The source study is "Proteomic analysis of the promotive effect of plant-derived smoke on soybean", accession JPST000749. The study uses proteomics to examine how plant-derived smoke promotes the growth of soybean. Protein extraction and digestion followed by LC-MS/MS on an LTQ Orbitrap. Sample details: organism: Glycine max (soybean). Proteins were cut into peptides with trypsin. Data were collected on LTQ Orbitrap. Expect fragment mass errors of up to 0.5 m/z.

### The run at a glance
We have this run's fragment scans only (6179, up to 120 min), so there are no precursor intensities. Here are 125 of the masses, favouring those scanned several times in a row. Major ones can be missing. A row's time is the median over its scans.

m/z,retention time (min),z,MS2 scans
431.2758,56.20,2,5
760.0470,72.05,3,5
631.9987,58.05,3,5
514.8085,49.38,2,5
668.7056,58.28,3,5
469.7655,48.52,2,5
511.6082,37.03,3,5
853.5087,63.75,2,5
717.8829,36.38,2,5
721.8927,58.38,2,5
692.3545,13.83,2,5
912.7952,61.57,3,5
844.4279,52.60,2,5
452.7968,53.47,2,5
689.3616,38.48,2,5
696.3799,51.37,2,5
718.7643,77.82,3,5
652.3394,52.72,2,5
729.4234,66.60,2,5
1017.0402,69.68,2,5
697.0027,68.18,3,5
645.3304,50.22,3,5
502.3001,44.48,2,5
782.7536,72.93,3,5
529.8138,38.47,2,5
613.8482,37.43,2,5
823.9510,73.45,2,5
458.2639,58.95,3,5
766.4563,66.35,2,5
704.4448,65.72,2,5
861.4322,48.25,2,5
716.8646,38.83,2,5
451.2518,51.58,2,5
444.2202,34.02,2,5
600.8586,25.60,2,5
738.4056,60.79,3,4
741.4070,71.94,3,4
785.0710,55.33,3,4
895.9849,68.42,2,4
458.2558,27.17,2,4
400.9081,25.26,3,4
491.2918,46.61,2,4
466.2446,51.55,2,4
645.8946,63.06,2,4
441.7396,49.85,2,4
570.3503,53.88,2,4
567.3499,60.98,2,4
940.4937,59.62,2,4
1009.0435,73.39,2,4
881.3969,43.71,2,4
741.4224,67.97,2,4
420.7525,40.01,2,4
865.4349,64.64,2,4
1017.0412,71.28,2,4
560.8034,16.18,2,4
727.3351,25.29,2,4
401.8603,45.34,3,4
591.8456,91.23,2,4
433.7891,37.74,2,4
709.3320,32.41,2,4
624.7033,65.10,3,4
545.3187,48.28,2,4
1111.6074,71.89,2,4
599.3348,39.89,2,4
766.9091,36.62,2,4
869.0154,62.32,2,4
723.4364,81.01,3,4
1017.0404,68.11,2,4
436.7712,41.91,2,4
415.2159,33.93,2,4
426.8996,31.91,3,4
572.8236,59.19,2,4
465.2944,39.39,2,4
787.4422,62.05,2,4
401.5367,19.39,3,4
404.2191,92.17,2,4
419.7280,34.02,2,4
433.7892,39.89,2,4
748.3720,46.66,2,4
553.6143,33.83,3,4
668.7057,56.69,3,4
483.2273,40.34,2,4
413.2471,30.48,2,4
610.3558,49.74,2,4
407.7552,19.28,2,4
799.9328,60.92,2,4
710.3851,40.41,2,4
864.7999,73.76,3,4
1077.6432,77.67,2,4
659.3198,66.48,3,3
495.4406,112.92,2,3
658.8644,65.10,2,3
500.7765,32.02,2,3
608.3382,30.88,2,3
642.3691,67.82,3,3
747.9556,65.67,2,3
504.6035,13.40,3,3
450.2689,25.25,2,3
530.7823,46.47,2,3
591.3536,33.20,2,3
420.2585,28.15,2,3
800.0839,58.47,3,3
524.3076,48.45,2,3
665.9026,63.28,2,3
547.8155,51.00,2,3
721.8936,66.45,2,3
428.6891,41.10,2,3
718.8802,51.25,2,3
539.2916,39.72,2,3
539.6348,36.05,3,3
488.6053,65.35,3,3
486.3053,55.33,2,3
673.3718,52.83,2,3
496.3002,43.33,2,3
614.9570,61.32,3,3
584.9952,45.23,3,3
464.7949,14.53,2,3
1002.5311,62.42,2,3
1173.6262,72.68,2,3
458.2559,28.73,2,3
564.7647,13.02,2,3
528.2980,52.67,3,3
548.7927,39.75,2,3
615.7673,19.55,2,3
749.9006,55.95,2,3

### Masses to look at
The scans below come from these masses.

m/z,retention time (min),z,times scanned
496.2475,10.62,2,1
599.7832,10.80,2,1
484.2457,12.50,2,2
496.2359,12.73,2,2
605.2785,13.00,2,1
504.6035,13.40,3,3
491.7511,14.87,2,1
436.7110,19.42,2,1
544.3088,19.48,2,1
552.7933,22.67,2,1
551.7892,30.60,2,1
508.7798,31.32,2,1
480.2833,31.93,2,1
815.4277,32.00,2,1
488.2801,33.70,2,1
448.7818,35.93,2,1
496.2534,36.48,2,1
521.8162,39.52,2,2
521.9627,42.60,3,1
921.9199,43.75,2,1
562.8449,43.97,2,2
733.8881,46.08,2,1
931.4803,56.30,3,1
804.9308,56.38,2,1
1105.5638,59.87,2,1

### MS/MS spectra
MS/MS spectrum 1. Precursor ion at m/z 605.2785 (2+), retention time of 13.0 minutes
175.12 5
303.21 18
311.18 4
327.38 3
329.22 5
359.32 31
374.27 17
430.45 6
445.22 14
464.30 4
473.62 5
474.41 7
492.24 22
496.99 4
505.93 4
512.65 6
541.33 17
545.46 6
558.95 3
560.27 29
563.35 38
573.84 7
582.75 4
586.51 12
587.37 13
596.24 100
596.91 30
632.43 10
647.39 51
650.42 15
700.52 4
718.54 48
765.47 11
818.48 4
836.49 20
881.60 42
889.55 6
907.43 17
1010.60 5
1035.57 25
Assignments: 175.12 [y1]; 303.21 [y2]; 311.18 [b4-H2O]; 329.22 [b4]; 374.27 [y3]; 445.22 [y4]; 464.30 [a5]; 474.41 [b5-H2O]; 492.24 [b5]; 496.99 [y9-H2O²⁺]; 505.93 [y9²⁺]; 541.33 [y10²⁺]; 545.46 [b6-H2O]; 560.27 [y5]; 563.35 [b6]; 596.24 [precursor-H2O²⁺]; 632.43 [b7-H2O]; 647.39 [y6]; 650.42 [b7]; 700.52 [y7-H2O]; 718.54 [y7]; 765.47 [b8]; 818.48 [b9-H2O]; 836.49 [b9]; 881.60 [y8]; 889.55 [b10-H2O]; 907.43 [b10]; 1010.60 [y9]; 1035.57 [b11]
Best hit: GAAEYASDAAQR 99%

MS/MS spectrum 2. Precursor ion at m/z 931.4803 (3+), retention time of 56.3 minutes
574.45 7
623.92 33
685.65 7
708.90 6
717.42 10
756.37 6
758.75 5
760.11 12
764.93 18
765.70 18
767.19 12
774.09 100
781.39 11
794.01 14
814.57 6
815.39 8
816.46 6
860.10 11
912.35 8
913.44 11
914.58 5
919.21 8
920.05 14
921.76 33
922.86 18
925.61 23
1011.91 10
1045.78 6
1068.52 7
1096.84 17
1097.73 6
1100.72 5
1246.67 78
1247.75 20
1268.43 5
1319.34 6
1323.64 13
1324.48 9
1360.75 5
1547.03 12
Assignments: 623.92 [y11²⁺]; 685.65 [y6]; 717.42 [b14²⁺]; 756.37 [y7]; 774.09 [b15²⁺]; 794.01 [y14²⁺]; 925.61 [precursor-H2O³⁺]; 1246.67 [y11]; 1247.75 [y11 isotope]; 1547.03 [b15]
Best hit: EGVPTAASHGLWLNIPDYDAPTQLVK 80%; EGAPTAVSHGLWLNIPDYDAPTQLVK 10%

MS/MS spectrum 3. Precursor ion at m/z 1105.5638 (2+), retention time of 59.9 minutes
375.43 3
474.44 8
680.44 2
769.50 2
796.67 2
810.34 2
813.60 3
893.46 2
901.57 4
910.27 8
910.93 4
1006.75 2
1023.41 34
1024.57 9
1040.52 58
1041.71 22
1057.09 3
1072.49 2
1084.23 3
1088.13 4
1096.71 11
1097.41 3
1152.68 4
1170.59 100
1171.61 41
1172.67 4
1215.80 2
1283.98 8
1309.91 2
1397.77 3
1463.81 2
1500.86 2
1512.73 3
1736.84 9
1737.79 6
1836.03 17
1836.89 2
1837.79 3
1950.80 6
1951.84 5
Assignments: 375.43 [y3]; 474.44 [y4]; 680.44 [b6-H2O]; 769.50 [y7-NH3]; 901.57 [y8]; 910.27 [b8-NH3]; 1023.41 [b9-NH3]; 1024.57 [b9-NH3 isotope]; 1040.52 [b9]; 1041.71 [b9 isotope]; 1096.71 [precursor-H2O²⁺]; 1152.68 [y11-H2O]; 1170.59 [y11]; 1171.61 [y11 isotope]; 1309.91 [b12]; 1397.77 [y13]; 1512.73 [y14]; 1736.84 [b16]; 1737.79 [b16 isotope]; 1836.03 [b17]; 1836.89 [b17 isotope]; 1950.80 [b18]; 1951.84 [b18 isotope]
Best hit: NLIDELDNIPGDDQAIVDLK 90%

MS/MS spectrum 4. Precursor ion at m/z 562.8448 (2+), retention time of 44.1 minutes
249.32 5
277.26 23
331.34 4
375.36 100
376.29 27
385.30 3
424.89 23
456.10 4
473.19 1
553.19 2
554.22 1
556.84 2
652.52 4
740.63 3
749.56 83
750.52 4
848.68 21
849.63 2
Assignments: 249.32 [a2]; 277.26 [b2]; 375.36 [y7²⁺]; 376.29 [b3]; 385.30 [y3]; 424.89 [y8²⁺]; 652.52 [y6]; 740.63 [b7]; 749.56 [y7]; 750.52 [y7 isotope]; 848.68 [y8]; 849.63 [y8 isotope]
Best hit: IYVPPGIPLR 90%

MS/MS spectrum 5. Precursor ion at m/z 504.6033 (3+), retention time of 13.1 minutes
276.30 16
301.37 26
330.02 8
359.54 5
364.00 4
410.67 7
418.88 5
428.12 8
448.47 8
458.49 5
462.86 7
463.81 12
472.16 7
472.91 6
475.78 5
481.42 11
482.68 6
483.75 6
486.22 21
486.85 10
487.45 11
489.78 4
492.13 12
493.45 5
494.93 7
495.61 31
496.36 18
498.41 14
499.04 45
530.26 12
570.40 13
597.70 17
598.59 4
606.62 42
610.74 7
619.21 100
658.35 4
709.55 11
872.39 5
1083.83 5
Assignments: 276.30 [b2]; 301.37 [y3]; 330.02 [y6²⁺]; 364.00 [b6²⁺]; 418.88 [b7-H2O²⁺]; 428.12 [b7²⁺]; 492.13 [b8²⁺]; 499.04 [precursor-H2O³⁺]; 530.26 [y5]; 570.40 [y10²⁺ or a5]; 597.70 [b10-H2O²⁺]; 606.62 [b10²⁺]; 619.21 [y11²⁺]; 658.35 [y6]; 709.55 [b6-NH3]; 1083.83 [b9]
Best hit: KFPPQQQQTQPGK 99%

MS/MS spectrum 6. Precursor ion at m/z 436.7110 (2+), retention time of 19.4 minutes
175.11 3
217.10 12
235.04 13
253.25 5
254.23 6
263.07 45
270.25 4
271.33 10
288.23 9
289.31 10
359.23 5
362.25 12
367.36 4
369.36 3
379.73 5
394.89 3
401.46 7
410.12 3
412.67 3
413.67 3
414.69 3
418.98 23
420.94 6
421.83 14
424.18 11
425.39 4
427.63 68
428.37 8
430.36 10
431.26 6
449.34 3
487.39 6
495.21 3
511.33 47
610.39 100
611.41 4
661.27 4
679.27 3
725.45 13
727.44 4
Assignments: 235.04 [a2]; 263.07 [b2]; 362.25 [b3]; 424.18 [y3]; 427.63 [precursor-H2O²⁺]; 449.34 [b4]; 511.33 [y4]; 610.39 [y5]; 611.41 [y5 isotope]; 725.45 [y6]
Best hit: FDVSYNK 95%

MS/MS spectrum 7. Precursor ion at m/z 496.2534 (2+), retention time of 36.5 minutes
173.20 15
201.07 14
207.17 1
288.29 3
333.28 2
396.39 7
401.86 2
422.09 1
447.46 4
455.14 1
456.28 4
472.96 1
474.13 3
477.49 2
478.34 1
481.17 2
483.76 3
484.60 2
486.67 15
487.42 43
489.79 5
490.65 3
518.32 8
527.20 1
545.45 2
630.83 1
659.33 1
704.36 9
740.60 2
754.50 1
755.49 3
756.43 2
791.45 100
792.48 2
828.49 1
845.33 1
Assignments: 173.20 [a2]; 201.07 [b2]; 288.29 [b3]; 396.39 [y6²⁺]; 447.46 [y3]; 487.42 [precursor-H2O²⁺]; 704.36 [y5]; 791.45 [y6]; 792.48 [y6 isotope]
Best hit: LSSAWNWK 65%; LSSWANWK 10%; something else 25%

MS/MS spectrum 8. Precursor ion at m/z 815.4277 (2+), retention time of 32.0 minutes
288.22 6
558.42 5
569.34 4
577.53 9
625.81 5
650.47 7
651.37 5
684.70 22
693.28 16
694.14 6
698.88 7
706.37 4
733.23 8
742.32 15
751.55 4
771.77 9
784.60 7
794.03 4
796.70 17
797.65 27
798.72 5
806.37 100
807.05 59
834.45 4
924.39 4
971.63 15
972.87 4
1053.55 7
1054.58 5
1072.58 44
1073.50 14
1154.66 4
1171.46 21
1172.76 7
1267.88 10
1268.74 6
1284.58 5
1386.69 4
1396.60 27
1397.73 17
Assignments: 558.42 [b5]; 577.53 [y5]; 684.70 [y12-H2O²⁺]; 693.28 [y12²⁺]; 706.37 [y6]; 733.23 [y13-H2O²⁺]; 742.32 [y13²⁺ or b13²⁺]; 796.70 [b7]; 806.37 [precursor-H2O²⁺]; 834.45 [y7]; 924.39 [b8]; 971.63 [y8]; 1053.55 [b9]; 1072.58 [y9]; 1073.50 [y9 isotope]; 1171.46 [y10]; 1267.88 [b11]; 1268.74 [b11 isotope]; 1284.58 [y11]; 1396.60 [b12]; 1397.73 [b12 isotope]
Best hit: FPTLVTHQETLESK 99%

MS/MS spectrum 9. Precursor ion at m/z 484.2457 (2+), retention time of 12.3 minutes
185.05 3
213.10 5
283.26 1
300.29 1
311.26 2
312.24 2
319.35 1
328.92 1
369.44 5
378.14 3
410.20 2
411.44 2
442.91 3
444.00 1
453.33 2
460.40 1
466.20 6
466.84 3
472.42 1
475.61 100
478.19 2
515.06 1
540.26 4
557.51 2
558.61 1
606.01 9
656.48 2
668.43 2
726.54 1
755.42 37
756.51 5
Assignments: 185.05 [a2]; 213.10 [b2]; 378.14 [y6²⁺]; 453.33 [y3]; 475.61 [precursor-H2O²⁺]; 540.26 [y4]; 755.42 [y6]; 756.51 [y6 isotope]
Best hit: VLSQSYDR 95%

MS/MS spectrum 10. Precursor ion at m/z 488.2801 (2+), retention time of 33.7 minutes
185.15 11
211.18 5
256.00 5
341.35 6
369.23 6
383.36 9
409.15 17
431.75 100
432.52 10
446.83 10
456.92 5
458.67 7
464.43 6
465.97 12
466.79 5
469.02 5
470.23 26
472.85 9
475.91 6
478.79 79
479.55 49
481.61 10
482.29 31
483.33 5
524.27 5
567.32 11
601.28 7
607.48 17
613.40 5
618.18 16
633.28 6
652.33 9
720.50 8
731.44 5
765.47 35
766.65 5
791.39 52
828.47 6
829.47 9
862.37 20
Assignments: 185.15 [b2]; 256.00 [b3]; 341.35 [a4]; 369.23 [b4]; 431.75 [y8²⁺]; 464.43 [b5-H2O]; 478.79 [precursor-H2O²⁺]; 482.29 [b5]; 483.33 [b5 isotope]; 607.48 [y5]; 613.40 [b6]; 720.50 [y6]; 791.39 [y7]; 829.47 [b8]; 862.37 [y8]
Best hit: LAALLMESK 98%

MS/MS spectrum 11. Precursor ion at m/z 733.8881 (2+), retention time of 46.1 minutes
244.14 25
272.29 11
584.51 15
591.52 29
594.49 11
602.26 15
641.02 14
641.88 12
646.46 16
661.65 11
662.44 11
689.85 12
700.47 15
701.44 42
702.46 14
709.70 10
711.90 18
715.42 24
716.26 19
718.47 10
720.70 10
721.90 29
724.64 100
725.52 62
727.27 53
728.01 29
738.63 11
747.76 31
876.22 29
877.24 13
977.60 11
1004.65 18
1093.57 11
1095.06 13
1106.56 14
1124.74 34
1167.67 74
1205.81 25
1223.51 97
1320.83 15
Assignments: 244.14 [y2]; 272.29 [a2]; 584.51 [y10²⁺]; 591.52 [y5]; 641.02 [y11²⁺]; 724.64 [precursor-H2O²⁺]; 747.76 [y7]; 977.60 [b8]; 1004.65 [y9]; 1106.56 [b9-H2O]; 1124.74 [b9]; 1167.67 [y10]; 1205.81 [b10-H2O]; 1223.51 [b10]; 1320.83 [b11]
Best hit: WLYEQGVTFVPK 99%

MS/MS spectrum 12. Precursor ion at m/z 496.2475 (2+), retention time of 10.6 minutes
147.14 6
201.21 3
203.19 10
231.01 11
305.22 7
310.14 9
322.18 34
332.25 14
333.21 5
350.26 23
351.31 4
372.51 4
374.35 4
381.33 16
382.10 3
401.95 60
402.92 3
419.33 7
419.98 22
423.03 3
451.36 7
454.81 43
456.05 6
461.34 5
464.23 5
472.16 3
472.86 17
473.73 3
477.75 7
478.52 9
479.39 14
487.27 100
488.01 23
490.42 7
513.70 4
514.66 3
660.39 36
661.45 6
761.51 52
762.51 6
Assignments: 147.14 [y1]; 201.21 [y2-NH3]; 203.19 [a2]; 231.01 [b2]; 305.22 [y3]; 332.25 [b3]; 381.33 [y8²⁺]; 419.33 [y4]; 487.27 [precursor-H2O²⁺]; 660.39 [y7]; 661.45 [y7 isotope]; 761.51 [y8]; 762.51 [y8 isotope]
Best hit: MVTPGSNSAK 98%

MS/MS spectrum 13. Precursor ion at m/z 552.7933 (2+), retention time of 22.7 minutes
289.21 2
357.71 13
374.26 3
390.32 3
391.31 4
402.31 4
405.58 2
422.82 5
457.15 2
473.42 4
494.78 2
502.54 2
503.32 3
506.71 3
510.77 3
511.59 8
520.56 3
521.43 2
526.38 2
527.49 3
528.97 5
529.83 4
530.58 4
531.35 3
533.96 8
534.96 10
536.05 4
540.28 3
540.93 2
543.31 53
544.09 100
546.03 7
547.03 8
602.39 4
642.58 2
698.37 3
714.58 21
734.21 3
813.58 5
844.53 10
Assignments: 289.21 [y2]; 402.31 [y3]; 473.42 [y4]; 503.32 [b4]; 544.09 [precursor-H2O²⁺]; 602.39 [y5]; 844.53 [y7]
Best hit: FLNQEAINR 80%; something else 20%

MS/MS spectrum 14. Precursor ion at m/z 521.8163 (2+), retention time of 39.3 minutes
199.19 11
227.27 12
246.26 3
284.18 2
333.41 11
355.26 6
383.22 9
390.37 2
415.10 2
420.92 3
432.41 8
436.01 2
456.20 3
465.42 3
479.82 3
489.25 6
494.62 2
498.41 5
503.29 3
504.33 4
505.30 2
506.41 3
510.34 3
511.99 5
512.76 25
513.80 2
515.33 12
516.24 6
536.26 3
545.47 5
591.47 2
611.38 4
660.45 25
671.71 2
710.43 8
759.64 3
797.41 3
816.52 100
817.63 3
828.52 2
Assignments: 199.19 [a2]; 227.27 [b2]; 246.26 [y2]; 284.18 [b3]; 333.41 [y3]; 355.26 [a4]; 383.22 [b4]; 432.41 [y4]; 465.42 [y9²⁺]; 498.41 [b5]; 512.76 [precursor-H2O²⁺]; 545.47 [y5]; 611.38 [b6]; 660.45 [y6]; 710.43 [b7]; 759.64 [y7]; 797.41 [b8]; 816.52 [y8]; 817.63 [y8 isotope]
Best hit: IIGVDLVSAR 99%

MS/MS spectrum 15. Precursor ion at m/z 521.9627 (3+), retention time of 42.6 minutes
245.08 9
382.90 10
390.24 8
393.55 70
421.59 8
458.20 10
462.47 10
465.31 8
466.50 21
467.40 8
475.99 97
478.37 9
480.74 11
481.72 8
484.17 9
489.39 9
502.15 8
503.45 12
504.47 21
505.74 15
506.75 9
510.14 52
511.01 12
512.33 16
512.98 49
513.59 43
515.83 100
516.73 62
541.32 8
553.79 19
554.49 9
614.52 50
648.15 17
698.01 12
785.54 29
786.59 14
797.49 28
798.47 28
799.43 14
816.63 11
Assignments: none made
Best hit: not identified

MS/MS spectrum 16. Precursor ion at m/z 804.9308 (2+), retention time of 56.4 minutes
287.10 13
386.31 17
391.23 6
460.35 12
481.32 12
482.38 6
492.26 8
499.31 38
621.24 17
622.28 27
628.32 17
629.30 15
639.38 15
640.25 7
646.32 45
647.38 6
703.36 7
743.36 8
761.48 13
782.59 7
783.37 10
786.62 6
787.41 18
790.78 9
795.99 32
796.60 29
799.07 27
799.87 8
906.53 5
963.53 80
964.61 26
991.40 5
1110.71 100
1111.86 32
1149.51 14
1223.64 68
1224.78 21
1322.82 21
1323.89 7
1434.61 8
Assignments: 287.10 [b3]; 386.31 [b4]; 460.35 [y4]; 481.32 [b5-H2O]; 499.31 [b5]; 628.32 [b6-H2O or y5-H2O]; 646.32 [y5 or b6]; 703.36 [y6]; 743.36 [b7]; 795.99 [precursor-H2O²⁺]; 906.53 [b8]; 963.53 [y8]; 964.61 [y8 isotope]; 1110.71 [y9]; 1111.86 [y9 isotope]; 1149.51 [b10]; 1223.64 [y10]; 1224.78 [y10 isotope]; 1322.82 [y11]; 1323.89 [y11 isotope]; 1434.61 [b13]
Best hit: NTAVIFPYGWTALR 50%; NTAVIFPYGWTAIR 50%

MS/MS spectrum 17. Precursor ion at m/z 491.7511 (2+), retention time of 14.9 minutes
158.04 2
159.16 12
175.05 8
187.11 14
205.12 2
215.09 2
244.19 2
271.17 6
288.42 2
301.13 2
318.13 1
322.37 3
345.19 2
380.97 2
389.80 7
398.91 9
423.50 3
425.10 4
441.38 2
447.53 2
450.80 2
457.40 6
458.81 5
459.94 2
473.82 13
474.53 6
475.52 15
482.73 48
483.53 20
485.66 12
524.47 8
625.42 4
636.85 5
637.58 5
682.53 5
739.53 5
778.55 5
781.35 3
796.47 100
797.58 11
Assignments: 159.16 [a2]; 175.05 [y1]; 187.11 [b2]; 322.37 [y2]; 398.91 [y8²⁺]; 423.50 [y3]; 482.73 [precursor-H2O²⁺]; 524.47 [y4]; 625.42 [y5]; 682.53 [y6]; 739.53 [y7]; 778.55 [y8-H2O]; 796.47 [y8]; 797.58 [y8 isotope]
Best hit: SVGGGTTTFR 99%

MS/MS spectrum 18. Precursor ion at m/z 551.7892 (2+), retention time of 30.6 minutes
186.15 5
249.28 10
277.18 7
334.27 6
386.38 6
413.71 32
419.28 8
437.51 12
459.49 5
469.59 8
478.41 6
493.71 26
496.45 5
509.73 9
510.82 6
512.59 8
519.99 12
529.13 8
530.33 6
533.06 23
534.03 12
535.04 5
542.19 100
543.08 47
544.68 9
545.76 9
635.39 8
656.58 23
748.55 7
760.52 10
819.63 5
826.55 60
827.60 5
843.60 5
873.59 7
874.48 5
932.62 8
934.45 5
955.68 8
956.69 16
Assignments: 249.28 [a2]; 277.18 [b2]; 334.27 [b3]; 413.71 [y7²⁺]; 419.28 [a4]; 496.45 [y4]; 656.58 [y5]; 826.55 [y7]; 827.60 [y7 isotope]; 843.60 [b7]; 955.68 [y8]; 956.69 [b8]
Best hit: FEGLC[Carbamidomethyl]HVIK 99%

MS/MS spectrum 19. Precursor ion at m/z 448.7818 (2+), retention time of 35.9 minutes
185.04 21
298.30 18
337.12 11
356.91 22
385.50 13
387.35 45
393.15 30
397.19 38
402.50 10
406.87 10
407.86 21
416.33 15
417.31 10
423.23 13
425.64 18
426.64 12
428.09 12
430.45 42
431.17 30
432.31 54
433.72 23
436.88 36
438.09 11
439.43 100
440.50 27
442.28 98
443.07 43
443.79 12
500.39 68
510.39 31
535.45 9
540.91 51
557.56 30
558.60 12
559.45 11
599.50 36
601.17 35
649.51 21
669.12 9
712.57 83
Assignments: 185.04 [b2]; 298.30 [b3]; 356.91 [y6²⁺]; 387.35 [y3]; 397.19 [b4]; 500.39 [y4]; 510.39 [b5]; 599.50 [y5]; 712.57 [y6]
Best hit: AILVLPDR 95%

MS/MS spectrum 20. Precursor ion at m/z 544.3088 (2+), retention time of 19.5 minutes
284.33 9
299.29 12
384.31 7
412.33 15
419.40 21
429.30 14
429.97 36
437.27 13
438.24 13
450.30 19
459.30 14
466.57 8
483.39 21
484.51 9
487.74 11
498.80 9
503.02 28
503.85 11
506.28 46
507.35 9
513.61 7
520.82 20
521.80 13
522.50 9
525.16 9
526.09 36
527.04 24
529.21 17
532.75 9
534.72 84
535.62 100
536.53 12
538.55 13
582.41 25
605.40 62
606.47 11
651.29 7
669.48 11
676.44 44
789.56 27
Assignments: 299.29 [b3]; 384.31 [a4]; 412.33 [b4]; 419.40 [y4]; 459.30 [y9²⁺]; 483.39 [b5]; 484.51 [b5 isotope]; 506.28 [y5]; 507.35 [y5 isotope]; 535.62 [precursor-H2O²⁺]; 582.41 [b6]; 605.40 [y6]; 606.47 [y6 isotope]; 651.29 [b7-H2O]; 669.48 [b7]; 676.44 [y7]; 789.56 [y8]
Best hit: LGQLAVSNASK 99%

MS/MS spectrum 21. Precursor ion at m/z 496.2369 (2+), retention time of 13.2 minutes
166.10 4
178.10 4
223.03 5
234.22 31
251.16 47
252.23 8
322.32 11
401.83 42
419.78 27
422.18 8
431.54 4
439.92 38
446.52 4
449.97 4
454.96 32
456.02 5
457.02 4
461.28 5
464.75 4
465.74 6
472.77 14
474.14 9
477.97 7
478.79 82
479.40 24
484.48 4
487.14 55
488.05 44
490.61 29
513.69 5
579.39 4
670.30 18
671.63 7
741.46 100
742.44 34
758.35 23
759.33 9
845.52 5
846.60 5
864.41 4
Assignments: 223.03 [a2]; 234.22 [y2]; 251.16 [b2]; 322.32 [b3]; 439.92 [y7²⁺]; 487.14 [precursor-H2O²⁺]; 670.30 [y5]; 741.46 [y6]; 742.44 [y6 isotope]; 758.35 [b6]; 759.33 [b6 isotope]; 845.52 [b7]
Best hit: LHAFC[Carbamidomethyl]ESK 99%

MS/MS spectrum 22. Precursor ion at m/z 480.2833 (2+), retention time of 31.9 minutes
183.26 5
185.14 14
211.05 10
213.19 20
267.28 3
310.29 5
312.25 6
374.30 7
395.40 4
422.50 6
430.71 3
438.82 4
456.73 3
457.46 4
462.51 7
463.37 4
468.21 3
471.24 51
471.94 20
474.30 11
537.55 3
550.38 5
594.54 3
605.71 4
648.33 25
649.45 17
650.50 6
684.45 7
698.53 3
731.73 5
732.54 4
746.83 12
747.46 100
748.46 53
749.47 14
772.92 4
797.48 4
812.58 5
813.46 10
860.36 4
Assignments: 185.14 [a2]; 213.19 [b2]; 312.25 [b3]; 374.30 [y6²⁺]; 471.24 [precursor-H2O²⁺]; 648.33 [y5]; 684.45 [b6]; 747.46 [y6]; 748.46 [y6 isotope]; 813.46 [b7]
Best hit: VLVC[Carbamidomethyl]LVEK 99%

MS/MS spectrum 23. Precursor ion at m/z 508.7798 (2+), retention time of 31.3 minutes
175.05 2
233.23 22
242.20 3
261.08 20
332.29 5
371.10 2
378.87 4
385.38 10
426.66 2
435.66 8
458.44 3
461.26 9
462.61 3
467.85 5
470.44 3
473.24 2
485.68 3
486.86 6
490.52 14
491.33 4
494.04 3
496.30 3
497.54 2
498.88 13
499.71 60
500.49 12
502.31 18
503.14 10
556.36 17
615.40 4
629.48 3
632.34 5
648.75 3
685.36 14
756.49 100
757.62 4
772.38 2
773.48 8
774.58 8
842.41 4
Assignments: 175.05 [y1]; 233.23 [a2]; 261.08 [b2]; 332.29 [b3]; 378.87 [y7²⁺]; 385.38 [y3]; 461.26 [b4]; 499.71 [precursor-H2O²⁺]; 556.36 [y5]; 615.40 [b6-NH3]; 632.34 [b6]; 685.36 [y6]; 756.49 [y7]; 757.62 [y7 isotope]; 842.41 [b8]
Best hit: FIAEGNPLR 99%

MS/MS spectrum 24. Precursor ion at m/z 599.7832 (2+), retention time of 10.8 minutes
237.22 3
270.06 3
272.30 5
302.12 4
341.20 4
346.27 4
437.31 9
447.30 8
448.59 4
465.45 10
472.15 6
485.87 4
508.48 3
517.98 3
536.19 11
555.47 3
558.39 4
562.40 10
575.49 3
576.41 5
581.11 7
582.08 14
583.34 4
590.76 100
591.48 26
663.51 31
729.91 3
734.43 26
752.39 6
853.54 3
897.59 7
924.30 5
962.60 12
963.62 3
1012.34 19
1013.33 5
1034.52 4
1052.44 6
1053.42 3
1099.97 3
Assignments: 302.12 [b3]; 346.27 [y3]; 437.31 [a4]; 465.45 [b4]; 536.19 [b5]; 562.40 [y5]; 590.76 [precursor-H2O²⁺]; 663.51 [y6]; 734.43 [y7]; 752.39 [b7]; 853.54 [b8]; 897.59 [y8]; 924.30 [b9]; 1012.34 [y9]; 1013.33 [y9 isotope]; 1034.52 [b10-H2O]; 1052.44 [b10]; 1053.42 [b10 isotope]
Best hit: VSDYATDTAQK 99%

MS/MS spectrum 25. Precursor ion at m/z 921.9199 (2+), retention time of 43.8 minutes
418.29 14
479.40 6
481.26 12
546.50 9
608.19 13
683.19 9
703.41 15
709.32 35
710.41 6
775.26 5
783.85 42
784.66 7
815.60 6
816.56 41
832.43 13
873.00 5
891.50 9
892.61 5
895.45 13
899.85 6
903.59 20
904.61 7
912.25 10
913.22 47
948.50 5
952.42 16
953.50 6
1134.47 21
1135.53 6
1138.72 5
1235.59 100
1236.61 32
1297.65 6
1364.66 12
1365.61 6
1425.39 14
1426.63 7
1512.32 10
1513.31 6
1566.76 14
Assignments: 418.29 [y4]; 479.40 [b4]; 546.50 [y5]; 608.19 [b5]; 683.19 [y11²⁺]; 709.32 [y6]; 710.41 [y6 isotope]; 783.85 [y13²⁺]; 891.50 [b7]; 892.61 [b7 isotope]; 895.45 [y7]; 913.22 [precursor-H2O²⁺]; 948.50 [b8]; 952.42 [y8]; 953.50 [y8 isotope]; 1134.47 [b9]; 1135.53 [b9 isotope]; 1138.72 [y9]; 1235.59 [y10]; 1236.61 [y10 isotope]; 1297.65 [b10]; 1364.66 [y11]; 1365.61 [y11 isotope]; 1425.39 [b11]; 1566.76 [y13]
Best hit: YISDEPWGWYQSPSK 99%

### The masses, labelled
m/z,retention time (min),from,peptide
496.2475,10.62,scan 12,MVTPGSNSAK
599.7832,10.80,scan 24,VSDYATDTAQK
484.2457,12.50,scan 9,VLSQSYDR
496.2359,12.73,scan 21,LHAFC[Carbamidomethyl]ESK
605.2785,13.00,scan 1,GAAEYASDAAQR
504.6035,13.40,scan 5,KFPPQQQQTQPGK
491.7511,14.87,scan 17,SVGGGTTTFR
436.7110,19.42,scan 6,FDVSYNK
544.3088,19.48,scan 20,LGQLAVSNASK
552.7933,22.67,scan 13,FLNQEAINR (uncertain)
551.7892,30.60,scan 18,FEGLC[Carbamidomethyl]HVIK
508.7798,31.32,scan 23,FIAEGNPLR
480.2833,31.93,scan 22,VLVC[Carbamidomethyl]LVEK
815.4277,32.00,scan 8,FPTLVTHQETLESK
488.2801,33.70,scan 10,LAALLMESK
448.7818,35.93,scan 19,AILVLPDR
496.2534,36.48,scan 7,LSSAWNWK (uncertain)
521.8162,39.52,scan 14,IIGVDLVSAR
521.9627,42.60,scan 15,unknown
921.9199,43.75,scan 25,YISDEPWGWYQSPSK
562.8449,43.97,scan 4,IYVPPGIPLR
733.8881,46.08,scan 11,WLYEQGVTFVPK
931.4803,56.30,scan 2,EGVPTAASHGLWLNIPDYDAPTQLVK (uncertain)
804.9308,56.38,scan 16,NTAVIFPYGWTALR (I or L uncertain)
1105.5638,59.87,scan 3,NLIDELDNIPGDDQAIVDLK